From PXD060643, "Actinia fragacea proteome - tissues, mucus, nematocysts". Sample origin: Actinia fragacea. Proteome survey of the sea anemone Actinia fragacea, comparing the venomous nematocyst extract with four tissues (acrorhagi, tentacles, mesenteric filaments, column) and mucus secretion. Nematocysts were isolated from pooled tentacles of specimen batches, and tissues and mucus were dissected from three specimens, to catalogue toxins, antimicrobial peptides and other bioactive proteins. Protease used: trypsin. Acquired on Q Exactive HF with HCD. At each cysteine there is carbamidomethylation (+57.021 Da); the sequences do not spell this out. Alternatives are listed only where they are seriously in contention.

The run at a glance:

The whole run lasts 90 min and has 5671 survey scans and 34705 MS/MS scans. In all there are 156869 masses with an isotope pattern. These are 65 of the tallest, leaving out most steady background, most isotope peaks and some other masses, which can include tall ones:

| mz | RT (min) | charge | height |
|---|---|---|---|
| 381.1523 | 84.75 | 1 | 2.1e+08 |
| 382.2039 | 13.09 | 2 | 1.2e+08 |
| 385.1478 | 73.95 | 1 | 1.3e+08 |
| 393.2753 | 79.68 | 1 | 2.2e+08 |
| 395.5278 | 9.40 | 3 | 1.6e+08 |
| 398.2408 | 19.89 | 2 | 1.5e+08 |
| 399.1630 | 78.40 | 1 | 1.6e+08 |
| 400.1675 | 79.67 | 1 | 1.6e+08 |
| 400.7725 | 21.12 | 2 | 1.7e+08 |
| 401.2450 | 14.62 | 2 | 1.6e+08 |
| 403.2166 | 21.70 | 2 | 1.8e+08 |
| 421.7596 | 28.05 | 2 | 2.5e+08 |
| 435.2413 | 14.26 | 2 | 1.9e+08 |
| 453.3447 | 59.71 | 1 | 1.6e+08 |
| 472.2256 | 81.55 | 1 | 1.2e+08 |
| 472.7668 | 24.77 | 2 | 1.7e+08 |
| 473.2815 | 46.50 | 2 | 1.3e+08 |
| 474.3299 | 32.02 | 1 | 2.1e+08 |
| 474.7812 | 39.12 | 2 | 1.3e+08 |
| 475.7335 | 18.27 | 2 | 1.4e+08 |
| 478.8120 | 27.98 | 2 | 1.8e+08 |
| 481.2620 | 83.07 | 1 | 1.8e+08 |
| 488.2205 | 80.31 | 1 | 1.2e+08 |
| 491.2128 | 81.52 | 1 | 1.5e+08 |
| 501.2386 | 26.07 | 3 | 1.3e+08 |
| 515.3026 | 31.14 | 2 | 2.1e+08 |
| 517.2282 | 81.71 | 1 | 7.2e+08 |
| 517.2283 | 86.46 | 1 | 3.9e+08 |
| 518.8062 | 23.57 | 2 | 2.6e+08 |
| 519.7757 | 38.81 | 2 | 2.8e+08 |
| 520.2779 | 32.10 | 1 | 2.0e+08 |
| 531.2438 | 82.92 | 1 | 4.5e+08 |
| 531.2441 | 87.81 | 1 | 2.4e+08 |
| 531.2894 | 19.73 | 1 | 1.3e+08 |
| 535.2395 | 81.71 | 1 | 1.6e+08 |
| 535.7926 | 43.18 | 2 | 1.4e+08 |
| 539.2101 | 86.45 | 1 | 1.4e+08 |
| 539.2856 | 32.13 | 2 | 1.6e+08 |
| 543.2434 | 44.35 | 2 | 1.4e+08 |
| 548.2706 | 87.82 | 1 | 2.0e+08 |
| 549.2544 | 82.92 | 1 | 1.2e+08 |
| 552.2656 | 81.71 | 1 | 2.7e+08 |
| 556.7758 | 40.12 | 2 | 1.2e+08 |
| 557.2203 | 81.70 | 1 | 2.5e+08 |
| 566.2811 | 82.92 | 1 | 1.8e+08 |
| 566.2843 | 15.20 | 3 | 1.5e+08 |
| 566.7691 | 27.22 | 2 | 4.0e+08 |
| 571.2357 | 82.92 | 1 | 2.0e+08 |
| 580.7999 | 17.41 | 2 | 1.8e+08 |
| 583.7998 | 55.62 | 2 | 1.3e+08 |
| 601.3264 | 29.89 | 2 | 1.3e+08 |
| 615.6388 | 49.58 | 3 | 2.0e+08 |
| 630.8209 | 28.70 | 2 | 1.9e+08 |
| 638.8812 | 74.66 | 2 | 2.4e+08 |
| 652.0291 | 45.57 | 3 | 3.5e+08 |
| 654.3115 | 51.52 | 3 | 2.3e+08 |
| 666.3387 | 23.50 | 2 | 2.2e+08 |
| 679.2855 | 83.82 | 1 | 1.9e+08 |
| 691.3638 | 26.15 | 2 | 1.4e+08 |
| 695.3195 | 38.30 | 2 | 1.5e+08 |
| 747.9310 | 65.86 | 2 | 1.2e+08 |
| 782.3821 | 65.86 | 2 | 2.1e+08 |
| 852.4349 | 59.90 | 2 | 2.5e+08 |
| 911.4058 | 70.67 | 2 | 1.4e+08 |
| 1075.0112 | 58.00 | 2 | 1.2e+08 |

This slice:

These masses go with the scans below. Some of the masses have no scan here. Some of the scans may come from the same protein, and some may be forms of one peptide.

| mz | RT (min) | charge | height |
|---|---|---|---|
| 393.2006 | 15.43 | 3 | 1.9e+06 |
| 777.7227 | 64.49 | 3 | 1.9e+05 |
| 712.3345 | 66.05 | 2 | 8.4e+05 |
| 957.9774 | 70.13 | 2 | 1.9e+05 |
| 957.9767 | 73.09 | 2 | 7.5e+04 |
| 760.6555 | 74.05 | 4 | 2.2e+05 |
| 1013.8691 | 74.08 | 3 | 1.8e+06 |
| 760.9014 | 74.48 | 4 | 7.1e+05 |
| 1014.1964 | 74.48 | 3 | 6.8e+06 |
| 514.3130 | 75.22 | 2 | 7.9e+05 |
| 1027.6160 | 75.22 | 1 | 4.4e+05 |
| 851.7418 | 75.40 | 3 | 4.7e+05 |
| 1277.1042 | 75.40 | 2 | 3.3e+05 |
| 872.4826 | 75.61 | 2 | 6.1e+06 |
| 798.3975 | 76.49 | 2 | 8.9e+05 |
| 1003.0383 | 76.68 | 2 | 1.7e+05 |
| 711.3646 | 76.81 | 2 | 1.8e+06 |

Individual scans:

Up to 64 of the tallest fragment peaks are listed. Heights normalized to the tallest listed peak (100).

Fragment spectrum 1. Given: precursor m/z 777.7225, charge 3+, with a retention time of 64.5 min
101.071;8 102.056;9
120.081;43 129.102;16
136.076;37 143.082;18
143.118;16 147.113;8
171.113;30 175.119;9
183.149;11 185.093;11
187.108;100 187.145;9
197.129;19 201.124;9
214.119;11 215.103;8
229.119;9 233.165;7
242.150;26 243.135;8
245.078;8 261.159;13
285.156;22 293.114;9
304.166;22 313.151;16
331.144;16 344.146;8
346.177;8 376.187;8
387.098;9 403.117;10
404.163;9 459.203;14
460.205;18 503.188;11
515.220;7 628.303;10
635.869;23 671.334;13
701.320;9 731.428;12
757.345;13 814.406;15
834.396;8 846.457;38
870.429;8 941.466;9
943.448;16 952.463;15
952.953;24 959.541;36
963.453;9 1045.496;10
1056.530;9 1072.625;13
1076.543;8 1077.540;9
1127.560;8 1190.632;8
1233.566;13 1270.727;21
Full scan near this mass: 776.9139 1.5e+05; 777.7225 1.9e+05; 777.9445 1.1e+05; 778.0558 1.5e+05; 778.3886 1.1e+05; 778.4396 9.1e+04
Leading candidate: AAVPSGASTGIYEALELRDQDPA (0.90)
Source protein: Enolase (LOC116297526, A0A6P8I1G4, Actinia tenebrosa)
Interpreted peaks:
imm(Q)	101.071
imm(E)	102.056
imm(Y)	136.076
b2	143.082
y2	187.108
b3	242.150
PSGA internal	313.151
RDQD internal	515.220
y6	701.320
y7	814.406
y8	943.448
y20(2+)	1045.496
y9	1056.530
y10	1127.560

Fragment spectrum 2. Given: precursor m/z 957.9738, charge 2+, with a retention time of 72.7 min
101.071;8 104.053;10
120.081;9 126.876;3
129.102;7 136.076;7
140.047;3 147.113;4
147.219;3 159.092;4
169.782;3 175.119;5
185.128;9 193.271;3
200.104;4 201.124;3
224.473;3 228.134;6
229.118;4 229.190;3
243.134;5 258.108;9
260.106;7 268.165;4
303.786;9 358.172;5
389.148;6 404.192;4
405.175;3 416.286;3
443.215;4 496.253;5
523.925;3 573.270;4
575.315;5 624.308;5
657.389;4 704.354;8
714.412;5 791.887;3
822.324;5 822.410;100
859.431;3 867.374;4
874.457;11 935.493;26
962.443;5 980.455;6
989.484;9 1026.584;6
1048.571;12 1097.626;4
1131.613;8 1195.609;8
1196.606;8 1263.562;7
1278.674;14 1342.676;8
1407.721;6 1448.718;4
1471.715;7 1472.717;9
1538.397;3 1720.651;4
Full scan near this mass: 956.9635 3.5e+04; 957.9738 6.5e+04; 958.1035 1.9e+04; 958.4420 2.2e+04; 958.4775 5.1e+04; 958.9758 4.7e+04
Leading candidate: LAMQEFM[Oxidation]LLPTGASSFR (0.90)
Source protein: Enolase (LOC116297526, A0A6P8I1G4, Actinia tenebrosa)
Interpreted peaks:
imm(Q)	101.071
imm(M)	104.053
imm(F)	120.081
y1	175.119
b2	185.128
QE internal	258.108
MQ internal	260.106
MQE internal	389.148
QEF internal	405.175
y4	496.253
b5	573.270
y6	624.308
y14-NH3(2+)	791.887
y8	822.410
b7	867.374
y9	935.493
b8-H2O	962.443
b8	980.455
y10	1048.571
y11-CH4SO	1131.613
y11	1195.609
y11 M+1	1196.606
y12-CH4SO	1278.674
y12	1342.676
y13-CH4SO	1407.721
y13	1471.715
y13 M+1	1472.717

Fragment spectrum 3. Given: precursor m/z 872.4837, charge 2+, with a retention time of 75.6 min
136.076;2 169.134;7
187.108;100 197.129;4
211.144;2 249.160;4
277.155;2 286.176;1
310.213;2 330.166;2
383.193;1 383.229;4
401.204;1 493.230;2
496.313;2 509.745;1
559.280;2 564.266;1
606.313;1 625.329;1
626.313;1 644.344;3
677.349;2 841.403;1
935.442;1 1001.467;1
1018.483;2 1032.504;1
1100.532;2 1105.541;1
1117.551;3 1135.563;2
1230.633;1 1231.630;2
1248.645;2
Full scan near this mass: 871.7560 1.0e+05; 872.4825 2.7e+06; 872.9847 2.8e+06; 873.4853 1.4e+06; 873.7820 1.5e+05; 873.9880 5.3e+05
Leading candidate: YISELAGNSTVILPVPA (0.99)
Source protein: Enolase (LOC116297526, A0A6P8I1G4, Actinia tenebrosa)
Interpreted peaks:
imm(Y)	136.076
PV-CO internal	169.134
y2	187.108
PV internal	197.129
LP internal	211.144
a2	249.160
b2	277.155
y3	286.176
LPV internal	310.213
ISE internal	330.166
y4	383.229
SELA internal	401.204
b4	493.230
y5	496.313
b5	606.313
b6	677.349
b9	935.442
b10-H2O	1018.483
b11-H2O	1117.551
b11	1135.563
b12-H2O	1230.633
b12-NH3	1231.630
b12	1248.645

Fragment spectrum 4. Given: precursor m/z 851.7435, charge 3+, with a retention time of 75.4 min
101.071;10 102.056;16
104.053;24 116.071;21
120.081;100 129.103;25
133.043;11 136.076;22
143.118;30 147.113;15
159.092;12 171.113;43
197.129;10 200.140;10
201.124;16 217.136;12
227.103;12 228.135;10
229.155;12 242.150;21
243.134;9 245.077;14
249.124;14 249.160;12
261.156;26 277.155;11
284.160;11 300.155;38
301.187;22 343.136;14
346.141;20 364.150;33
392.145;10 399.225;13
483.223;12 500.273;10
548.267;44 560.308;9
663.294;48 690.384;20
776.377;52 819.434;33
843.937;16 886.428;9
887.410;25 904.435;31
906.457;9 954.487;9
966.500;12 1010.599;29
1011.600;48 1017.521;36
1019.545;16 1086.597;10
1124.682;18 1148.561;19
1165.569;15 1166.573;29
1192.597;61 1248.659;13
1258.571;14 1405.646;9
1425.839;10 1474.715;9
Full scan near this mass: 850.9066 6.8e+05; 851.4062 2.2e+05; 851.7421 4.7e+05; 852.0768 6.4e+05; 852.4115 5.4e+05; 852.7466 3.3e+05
Leading candidate: GLEVTDQTGIDEFMLQLDGTENK (0.99)
Source protein: Enolase (LOC116297526, A0A6P8I1G4, Actinia tenebrosa)
Interpreted peaks:
imm(Q)	101.071
imm(E)	102.056
imm(M)	104.053
imm(F)	120.081
y1-H2O	129.103
a2	143.118
y1	147.113
b2	171.113
VT internal	201.124
LQ internal	242.150
LE internal	243.134
DE internal	245.077
y2	261.156
b3	300.155
DEF internal	392.145
b4	399.225
b5	500.273
y5	548.267
y6	663.294
y7	776.377
y8-H2O	886.428
y8-NH3	887.410
y8	904.435
y9	1017.521
y10	1148.561
b12	1258.571
b13	1405.646

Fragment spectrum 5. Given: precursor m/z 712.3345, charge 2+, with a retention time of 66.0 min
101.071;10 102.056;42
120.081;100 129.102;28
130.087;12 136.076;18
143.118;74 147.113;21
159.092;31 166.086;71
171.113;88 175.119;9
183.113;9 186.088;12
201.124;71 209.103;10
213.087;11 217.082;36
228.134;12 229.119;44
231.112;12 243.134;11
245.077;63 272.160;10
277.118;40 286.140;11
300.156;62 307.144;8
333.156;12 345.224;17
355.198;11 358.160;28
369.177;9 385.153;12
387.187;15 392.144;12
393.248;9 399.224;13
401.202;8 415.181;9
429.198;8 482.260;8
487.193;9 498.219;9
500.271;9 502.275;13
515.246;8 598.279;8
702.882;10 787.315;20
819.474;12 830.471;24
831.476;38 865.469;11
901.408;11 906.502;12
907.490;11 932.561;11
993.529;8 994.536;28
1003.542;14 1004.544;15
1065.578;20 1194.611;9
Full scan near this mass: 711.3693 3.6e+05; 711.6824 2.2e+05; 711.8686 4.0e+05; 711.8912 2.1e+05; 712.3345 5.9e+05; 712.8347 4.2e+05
Relative to scan 4, the neutral mass is about 1129.55 Da lighter. Recurring here: scan 4's b2, b3, b4 and b5.
Leading candidate: GLEVTDQTGIDEF (0.99)
Source protein: Enolase (LOC116297526, A0A6P8I1G4, Actinia tenebrosa)
Interpreted peaks:
imm(Q)	101.071
imm(E)	102.056
imm(F)	120.081
a2	143.118
y1	166.086
b2	171.113
a3	272.160
y2-H2O	277.118
GID internal	286.140
b3	300.156
IDE internal	358.160
TGID internal	387.187
y3-H2O	392.144
b4	399.224
GIDE internal	415.181
b5-H2O	482.260
b5	500.271

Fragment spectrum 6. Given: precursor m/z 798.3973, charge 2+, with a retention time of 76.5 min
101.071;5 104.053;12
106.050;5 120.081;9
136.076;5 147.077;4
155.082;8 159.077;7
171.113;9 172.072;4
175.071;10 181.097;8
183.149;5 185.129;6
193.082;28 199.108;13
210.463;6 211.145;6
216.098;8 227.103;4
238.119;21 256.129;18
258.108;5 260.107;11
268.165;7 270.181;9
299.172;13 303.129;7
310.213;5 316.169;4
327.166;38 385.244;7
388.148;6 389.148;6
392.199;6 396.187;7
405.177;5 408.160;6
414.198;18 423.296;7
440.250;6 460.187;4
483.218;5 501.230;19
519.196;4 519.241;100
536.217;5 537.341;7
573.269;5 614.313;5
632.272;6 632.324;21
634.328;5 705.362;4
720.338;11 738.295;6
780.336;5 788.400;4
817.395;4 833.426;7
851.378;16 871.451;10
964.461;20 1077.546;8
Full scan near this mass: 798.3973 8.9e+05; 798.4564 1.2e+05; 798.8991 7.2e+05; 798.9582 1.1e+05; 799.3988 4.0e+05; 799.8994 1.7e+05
Leading candidate: LAMQEFMLLPTGASS (0.99)
Source protein: Enolase (LOC116297526, A0A6P8I1G4, Actinia tenebrosa)
Interpreted peaks:
imm(Q)	101.071
imm(M)	104.053
y1	106.050
imm(F)	120.081
TG internal	159.077
PT-CO internal	171.113
y2-H2O	175.071
PT-H2O internal	181.097
LP-CO internal	183.149
b2	185.129
y2	193.082
PT internal	199.108
LP internal	211.145
GAS internal	216.098
PTG-H2O internal	238.119
PTG internal	256.129
QE internal	258.108
MQ internal	260.107
y4-H2O	303.129
b3	316.169
PTGA internal	327.166
MQE internal	389.148
FML internal	392.199
QEF internal	405.177
EFM internal	408.160
PTGAS internal	414.198
AMQE internal	460.187
y6-H2O	501.230
y6	519.241
MQEF internal	536.217
b5	573.269
y7-H2O	614.313
y7	632.324
b6	720.338
b7	851.378
b8	964.461
b9	1077.546

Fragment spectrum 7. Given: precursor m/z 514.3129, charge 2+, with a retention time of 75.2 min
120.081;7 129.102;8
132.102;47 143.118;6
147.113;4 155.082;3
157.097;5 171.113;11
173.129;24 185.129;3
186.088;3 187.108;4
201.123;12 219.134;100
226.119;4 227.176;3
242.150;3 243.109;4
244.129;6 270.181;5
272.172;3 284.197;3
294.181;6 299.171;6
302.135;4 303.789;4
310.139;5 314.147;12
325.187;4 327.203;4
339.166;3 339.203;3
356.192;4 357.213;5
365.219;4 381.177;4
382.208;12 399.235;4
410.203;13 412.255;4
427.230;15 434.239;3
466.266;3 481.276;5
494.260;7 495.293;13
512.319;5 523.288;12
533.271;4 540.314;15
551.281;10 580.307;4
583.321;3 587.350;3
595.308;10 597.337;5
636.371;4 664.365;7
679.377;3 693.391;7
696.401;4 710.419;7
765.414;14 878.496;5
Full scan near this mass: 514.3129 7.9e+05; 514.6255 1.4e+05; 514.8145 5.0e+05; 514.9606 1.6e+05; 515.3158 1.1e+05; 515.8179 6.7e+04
Leading candidate: LGANAILGVSL (0.99)
Source protein: Enolase (LOC116297526, A0A6P8I1G4, Actinia tenebrosa)
Interpreted peaks:
GV-CO internal	129.102
y1	132.102
a2	143.118
GV internal	157.097
b2	171.113
AI internal	185.129
AN internal	186.088
VS internal	187.108
y2-H2O	201.123
y2	219.134
GVS-H2O internal	226.119
IL internal	227.176
b3	242.150
GAN internal	243.109
GVS internal	244.129
LGV internal	270.181
ILG internal	284.197
NAI internal	299.171
GANA internal	314.147
b4-NH3	339.166
b4	356.192
y4-H2O	357.213
a5	399.235
b5-NH3	410.203
NAIL internal	412.255
b5	427.230
a6	512.319
b6-NH3	523.288
b6	540.314
b7-NH3	636.371
b8-NH3	693.391
b8	710.419

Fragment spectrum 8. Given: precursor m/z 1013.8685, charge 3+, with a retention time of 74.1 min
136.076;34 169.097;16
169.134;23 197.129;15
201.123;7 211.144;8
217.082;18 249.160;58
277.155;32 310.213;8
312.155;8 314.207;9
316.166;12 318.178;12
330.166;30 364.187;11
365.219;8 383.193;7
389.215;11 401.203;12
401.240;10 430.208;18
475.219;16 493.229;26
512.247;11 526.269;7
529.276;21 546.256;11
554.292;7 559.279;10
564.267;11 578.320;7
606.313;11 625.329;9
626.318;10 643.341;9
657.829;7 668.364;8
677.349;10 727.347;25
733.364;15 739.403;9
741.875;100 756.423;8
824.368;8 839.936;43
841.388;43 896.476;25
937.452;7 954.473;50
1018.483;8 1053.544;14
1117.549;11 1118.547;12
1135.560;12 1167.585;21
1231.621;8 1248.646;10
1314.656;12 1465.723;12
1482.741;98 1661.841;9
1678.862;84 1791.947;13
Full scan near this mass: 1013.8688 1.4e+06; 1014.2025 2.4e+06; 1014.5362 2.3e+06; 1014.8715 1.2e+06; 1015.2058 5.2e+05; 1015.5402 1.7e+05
Relative to scan 3, the neutral mass is about 1295.63 Da heavier. Shared peaks include that scan's b2, b4, b5, b6, b11 and b12. Moved by the same mass: that scan's y2 to 1482.741 (y15 here), y4 to 1678.862 (y17 here), y5 to 1791.947 (y18 here).
Leading candidate: YISELAGNSTVILPVPAFNVINGGSHAGNK (0.99)
Source protein: Enolase (LOC116297526, A0A6P8I1G4, Actinia tenebrosa)
Interpreted peaks:
imm(Y)	136.076
PA internal	169.097
PV-CO internal	169.134
PV internal	197.129
IS internal	201.123
LP internal	211.144
SE internal	217.082
a2	249.160
b2	277.155
LPV internal	310.213
ISE-H2O internal	312.155
TVI internal	314.207
PAF internal	316.166
y3	318.178
ISE internal	330.166
b3	364.187
PVPA internal	365.219
y4	389.215
SELA internal	401.203
STVI internal	401.240
PAFN internal	430.208
b4-H2O	475.219
b4	493.229
y5	526.269
PAFNV internal	529.276
a5	578.320
b5	606.313
y13(2+)	657.829
b6	677.349
y8	727.347
y15-NH3(2+)	733.364
y15(2+)	741.875
y9-NH3	824.368
y17(2+)	839.936
y9	841.388
y18(2+)	896.476
y10-NH3	937.452
y10	954.473
b10-H2O	1018.483
y11	1053.544
b11-H2O	1117.549
b11-H2O M+1	1118.547
b11	1135.560
y12	1167.585
b12-NH3	1231.621
b12	1248.646
y13	1314.656
y15-NH3	1465.723
y15	1482.741
y17-NH3	1661.841
y17	1678.862
y18	1791.947

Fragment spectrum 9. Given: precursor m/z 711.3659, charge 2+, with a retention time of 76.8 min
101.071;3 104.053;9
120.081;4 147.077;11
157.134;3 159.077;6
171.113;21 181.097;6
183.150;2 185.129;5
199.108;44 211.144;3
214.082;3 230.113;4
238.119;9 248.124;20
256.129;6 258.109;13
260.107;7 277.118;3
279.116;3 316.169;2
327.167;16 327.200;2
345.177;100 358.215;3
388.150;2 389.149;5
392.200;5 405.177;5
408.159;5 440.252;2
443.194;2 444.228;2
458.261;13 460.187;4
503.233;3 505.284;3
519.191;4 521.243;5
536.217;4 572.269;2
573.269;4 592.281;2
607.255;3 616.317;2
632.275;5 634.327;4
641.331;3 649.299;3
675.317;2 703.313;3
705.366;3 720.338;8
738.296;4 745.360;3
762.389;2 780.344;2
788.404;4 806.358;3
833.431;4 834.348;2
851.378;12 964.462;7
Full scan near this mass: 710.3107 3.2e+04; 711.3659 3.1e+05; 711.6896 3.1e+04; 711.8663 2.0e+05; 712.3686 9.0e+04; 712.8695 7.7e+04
Relative to scan 6, this peptide measures about 174.06 Da lighter. Shared peaks include scan 6's b2, b3, b5, b6, b7 and b8. Moved by the same mass: that scan's y6 to 345.177 (y4 here), y7 to 458.261 (y5 here).
Leading candidate: LAMQEFMLLPTGA (0.99)
Source protein: Enolase (LOC116297526, A0A6P8I1G4, Actinia tenebrosa)
Interpreted peaks:
imm(Q)	101.071
imm(M)	104.053
imm(F)	120.081
y2	147.077
a2	157.134
TG internal	159.077
PT-CO internal	171.113
PT-H2O internal	181.097
LP-CO internal	183.150
b2	185.129
PT internal	199.108
LP internal	211.144
y3-H2O	230.113
PTG-H2O internal	238.119
y3	248.124
PTG internal	256.129
QE internal	258.109
MQ internal	260.107
EF internal	277.118
FM internal	279.116
b3	316.169
y4-H2O	327.167
y4	345.177
MLL internal	358.215
MQE internal	389.149
FML internal	392.200
QEF internal	405.177
EFM internal	408.159
y5-H2O	440.252
b4	444.228
y5	458.261
AMQE internal	460.187
FMLL internal	505.284
EFML internal	521.243
MQEF internal	536.217
b5	573.269
b6-NH3	703.313
b6	720.338
b7-NH3	834.348
b7	851.378
b8	964.462

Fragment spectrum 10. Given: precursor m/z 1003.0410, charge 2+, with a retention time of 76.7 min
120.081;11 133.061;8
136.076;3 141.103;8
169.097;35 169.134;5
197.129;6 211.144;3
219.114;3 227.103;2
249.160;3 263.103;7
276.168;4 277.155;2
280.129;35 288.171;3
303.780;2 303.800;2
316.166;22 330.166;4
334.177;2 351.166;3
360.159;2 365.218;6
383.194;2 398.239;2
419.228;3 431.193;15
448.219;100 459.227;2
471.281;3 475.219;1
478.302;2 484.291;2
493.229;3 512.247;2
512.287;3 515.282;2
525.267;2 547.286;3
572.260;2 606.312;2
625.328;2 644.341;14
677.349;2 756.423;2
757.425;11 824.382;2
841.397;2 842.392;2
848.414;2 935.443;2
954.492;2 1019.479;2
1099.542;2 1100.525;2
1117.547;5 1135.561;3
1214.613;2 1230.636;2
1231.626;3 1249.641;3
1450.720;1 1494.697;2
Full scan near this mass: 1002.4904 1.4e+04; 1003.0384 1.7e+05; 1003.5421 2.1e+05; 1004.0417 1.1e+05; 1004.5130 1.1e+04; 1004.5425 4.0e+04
Relative to scan 3, this peptide measures about 261.11 Da heavier. Shared peaks include scan 3's b2, b4, b5, b6, b9 and b11. Moved by the same mass: scan 3's y2 to 448.219 (y4 here), y3 to 547.286 (y5 here), y4 to 644.341 (y6 here), y5 to 757.425 (y7 here).
Leading candidate: YISELAGNSTVILPVPAFN (0.99)
Source protein: Enolase (LOC116297526, A0A6P8I1G4, Actinia tenebrosa)
Interpreted peaks:
imm(F)	120.081
y1	133.061
imm(Y)	136.076
PA-CO internal	141.103
PA internal	169.097
PV-CO internal	169.134
PV internal	197.129
LP internal	211.144
AF internal	219.114
a2	249.160
y2-NH3	263.103
b2	277.155
y2	280.129
PAF internal	316.166
ISE internal	330.166
y3	351.166
PVPA internal	365.218
y4-NH3	431.193
y4	448.219
b4-H2O	475.219
b4	493.229
PVPAF internal	512.287
y5	547.286
b5	606.312
y6	644.341
b6	677.349
y7	757.425
b8	848.414
b9	935.443
b11-H2O	1117.547
b11	1135.561
b12-H2O	1230.636
b12-NH3	1231.626

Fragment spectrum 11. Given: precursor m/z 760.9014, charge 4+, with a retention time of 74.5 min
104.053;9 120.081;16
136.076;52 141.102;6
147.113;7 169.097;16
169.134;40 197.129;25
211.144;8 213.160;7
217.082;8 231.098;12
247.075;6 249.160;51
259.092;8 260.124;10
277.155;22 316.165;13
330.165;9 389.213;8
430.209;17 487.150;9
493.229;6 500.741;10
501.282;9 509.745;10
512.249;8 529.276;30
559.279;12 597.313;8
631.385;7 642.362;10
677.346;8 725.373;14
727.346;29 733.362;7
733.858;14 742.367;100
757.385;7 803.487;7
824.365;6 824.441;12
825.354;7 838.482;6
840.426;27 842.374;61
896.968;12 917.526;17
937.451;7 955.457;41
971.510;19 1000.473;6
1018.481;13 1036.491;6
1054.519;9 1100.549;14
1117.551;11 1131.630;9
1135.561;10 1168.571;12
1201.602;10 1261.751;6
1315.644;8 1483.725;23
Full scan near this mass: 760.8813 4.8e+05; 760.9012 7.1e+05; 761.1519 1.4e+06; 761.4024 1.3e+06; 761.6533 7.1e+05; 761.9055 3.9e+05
Relative to scan 8, this peptide measures about 0.99 Da heavier. Recurring here: that scan's b2, b4, b6, b11, y4 and y8. Shifted by that mass: that scan's y9 to 842.374, y10 to 955.457, y11 to 1054.519, y12 to 1168.571, y13 to 1315.644.
Leading candidate: YISELAGNSTVILPVPAFNVIN[Deamidated]GGSHAGNK (0.99)
Source protein: Enolase (LOC116297526, A0A6P8I1G4, Actinia tenebrosa)
Interpreted peaks:
imm(F)	120.081
imm(Y)	136.076
PA-CO internal	141.102
y1	147.113
PA internal	169.097
PV-CO internal	169.134
PV internal	197.129
LP internal	211.144
VI internal	213.160
SE internal	217.082
a2	249.160
b2	277.155
PAF internal	316.165
ISE internal	330.165
y4	389.213
PAFN internal	430.209
b4	493.229
PAFNV internal	529.276
PAFNVI internal	642.362
b6	677.346
y8	727.346
y15-H2O(2+)	733.362
y15-NH3(2+)	733.858
y15(2+)	742.367
y9-H2O	824.365
y9-NH3	825.354
y17(2+)	840.426
y9	842.374
y18(2+)	896.968
y10-H2O	937.451
y10	955.457
b10-H2O	1018.481
b10	1036.491
y11	1054.519
b11-H2O	1117.551
b11	1135.561
y12	1168.571
y13	1315.644
y15	1483.725

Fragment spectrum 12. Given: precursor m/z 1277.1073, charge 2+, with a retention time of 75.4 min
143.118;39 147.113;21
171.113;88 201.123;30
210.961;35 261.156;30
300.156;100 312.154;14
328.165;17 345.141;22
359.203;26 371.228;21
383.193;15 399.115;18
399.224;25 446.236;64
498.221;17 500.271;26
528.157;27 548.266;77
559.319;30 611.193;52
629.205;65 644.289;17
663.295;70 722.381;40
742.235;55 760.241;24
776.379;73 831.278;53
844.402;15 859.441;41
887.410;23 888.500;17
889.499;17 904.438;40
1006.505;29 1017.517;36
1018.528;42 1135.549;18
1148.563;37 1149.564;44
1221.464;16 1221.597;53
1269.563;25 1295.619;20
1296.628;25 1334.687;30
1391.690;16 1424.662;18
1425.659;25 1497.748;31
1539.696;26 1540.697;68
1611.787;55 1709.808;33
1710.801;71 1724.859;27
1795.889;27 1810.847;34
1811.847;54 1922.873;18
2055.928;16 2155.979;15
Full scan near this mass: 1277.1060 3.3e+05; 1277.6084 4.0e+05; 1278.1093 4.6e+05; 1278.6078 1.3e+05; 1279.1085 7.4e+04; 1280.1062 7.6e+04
The same neutral mass as scan 4, at another charge and at about the same time. The peaks in common include scan 4's y1, y2, y5, y6, y7, y8, y9 and y10.
Leading candidate: GLEVTDQTGIDEFMLQLDGTENK (0.99)
Source protein: Enolase (LOC116297526, A0A6P8I1G4, Actinia tenebrosa)
Interpreted peaks:
a2	143.118
y1	147.113
b2	171.113
y2	261.156
b3	300.156
TDQ internal	345.141
a4	371.228
b4	399.224
b5	500.271
y5	548.266
y6	663.295
y7	776.379
b8	844.402
y8-NH3	887.410
y8	904.438
y9	1017.517
y9 M+1	1018.528
y10	1148.563
y10 M+1	1149.564
y11	1295.619
y11 M+1	1296.628
y12	1424.662
y12 M+1	1425.659
y13	1539.696
y15	1709.808
y16	1810.847
y16 M+1	1811.847

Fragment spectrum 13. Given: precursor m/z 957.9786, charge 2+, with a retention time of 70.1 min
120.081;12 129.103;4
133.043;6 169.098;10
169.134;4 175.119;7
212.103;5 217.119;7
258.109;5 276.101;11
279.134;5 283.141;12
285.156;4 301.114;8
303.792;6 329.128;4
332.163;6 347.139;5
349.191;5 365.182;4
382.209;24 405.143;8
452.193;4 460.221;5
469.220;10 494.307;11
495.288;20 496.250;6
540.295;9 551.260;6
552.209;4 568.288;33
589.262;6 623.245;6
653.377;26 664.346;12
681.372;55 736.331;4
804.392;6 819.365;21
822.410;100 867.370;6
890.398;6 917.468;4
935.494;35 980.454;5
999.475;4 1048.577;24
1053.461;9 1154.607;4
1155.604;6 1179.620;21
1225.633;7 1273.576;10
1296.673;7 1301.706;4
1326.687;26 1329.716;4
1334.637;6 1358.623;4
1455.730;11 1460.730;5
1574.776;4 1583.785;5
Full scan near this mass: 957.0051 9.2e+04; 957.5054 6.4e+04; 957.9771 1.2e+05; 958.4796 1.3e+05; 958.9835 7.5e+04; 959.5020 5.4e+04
The same precursor as scan 2, but 3 min earlier. A modification may sit on another residue here, which would move the fragments between the two sites. Shared peaks include scan 2's b7, b8, y1, y4, y8, y9 and y10.
Leading candidate: LAM[Oxidation]QEFMLLPTGASSFR (0.99)
Source protein: Enolase (LOC116297526, A0A6P8I1G4, Actinia tenebrosa)
Interpreted peaks:
imm(F)	120.081
y1	175.119
QE internal	258.109
M[Oxidation]Q internal	276.101
b3	332.163
AM[Oxidation]Q internal	347.139
M[Oxidation]QE internal	405.143
b4	460.221
y4	496.250
M[Oxidation]QEF internal	552.209
b5	589.262
b6	736.331
y8-H2O	804.392
y8	822.410
b7	867.370
y9	935.494
b8	980.454
y10	1048.577
y11	1179.620
y12	1326.687
y13	1455.730
y14	1583.785

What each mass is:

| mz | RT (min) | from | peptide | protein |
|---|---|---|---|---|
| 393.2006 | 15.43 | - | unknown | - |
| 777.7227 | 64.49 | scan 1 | AAVPSGASTGIYEALELRDQDPA | Enolase (A0A6P8I1G4) |
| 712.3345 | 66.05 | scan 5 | GLEVTDQTGIDEF | Enolase (A0A6P8I1G4) |
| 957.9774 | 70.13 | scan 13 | LAM[Oxidation]QEFMLLPTGASSFR | Enolase (A0A6P8I1G4) |
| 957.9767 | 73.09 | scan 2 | LAMQEFM[Oxidation]LLPTGASSFR | Enolase (A0A6P8I1G4) |
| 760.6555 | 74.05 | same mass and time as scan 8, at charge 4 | YISELAGNSTVILPVPAFNVINGGSHAGNK | Enolase (A0A6P8I1G4) |
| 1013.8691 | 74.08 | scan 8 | YISELAGNSTVILPVPAFNVINGGSHAGNK | Enolase (A0A6P8I1G4) |
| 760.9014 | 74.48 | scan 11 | YISELAGNSTVILPVPAFNVIN[Deamidated]GGSHAGNK | Enolase (A0A6P8I1G4) |
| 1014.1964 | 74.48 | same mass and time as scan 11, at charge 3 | YISELAGNSTVILPVPAFNVIN[Deamidated]GGSHAGNK | Enolase (A0A6P8I1G4) |
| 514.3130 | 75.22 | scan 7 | LGANAILGVSL | Enolase (A0A6P8I1G4) |
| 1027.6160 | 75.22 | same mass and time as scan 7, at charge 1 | LGANAILGVSL | Enolase (A0A6P8I1G4) |
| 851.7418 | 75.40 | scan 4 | GLEVTDQTGIDEFMLQLDGTENK | Enolase (A0A6P8I1G4) |
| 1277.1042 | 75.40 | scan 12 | GLEVTDQTGIDEFMLQLDGTENK | Enolase (A0A6P8I1G4) |
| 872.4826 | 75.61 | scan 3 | YISELAGNSTVILPVPA | Enolase (A0A6P8I1G4) |
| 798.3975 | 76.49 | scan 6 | LAMQEFMLLPTGASS | Enolase (A0A6P8I1G4) |
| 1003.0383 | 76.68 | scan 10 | YISELAGNSTVILPVPAFN | Enolase (A0A6P8I1G4) |
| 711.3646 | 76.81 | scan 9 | LAMQEFMLLPTGA | Enolase (A0A6P8I1G4) |

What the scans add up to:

- Scans 1, 2, 3, 4, 5, 6, 7, 8, 9, 10, 11, 12 and 13: 10 peptides of Enolase (LOC116297526, A0A6P8I1G4, Actinia tenebrosa). These scans cover residues 79-101, 127-149, 152-162 and 179-225 of its 480 residues.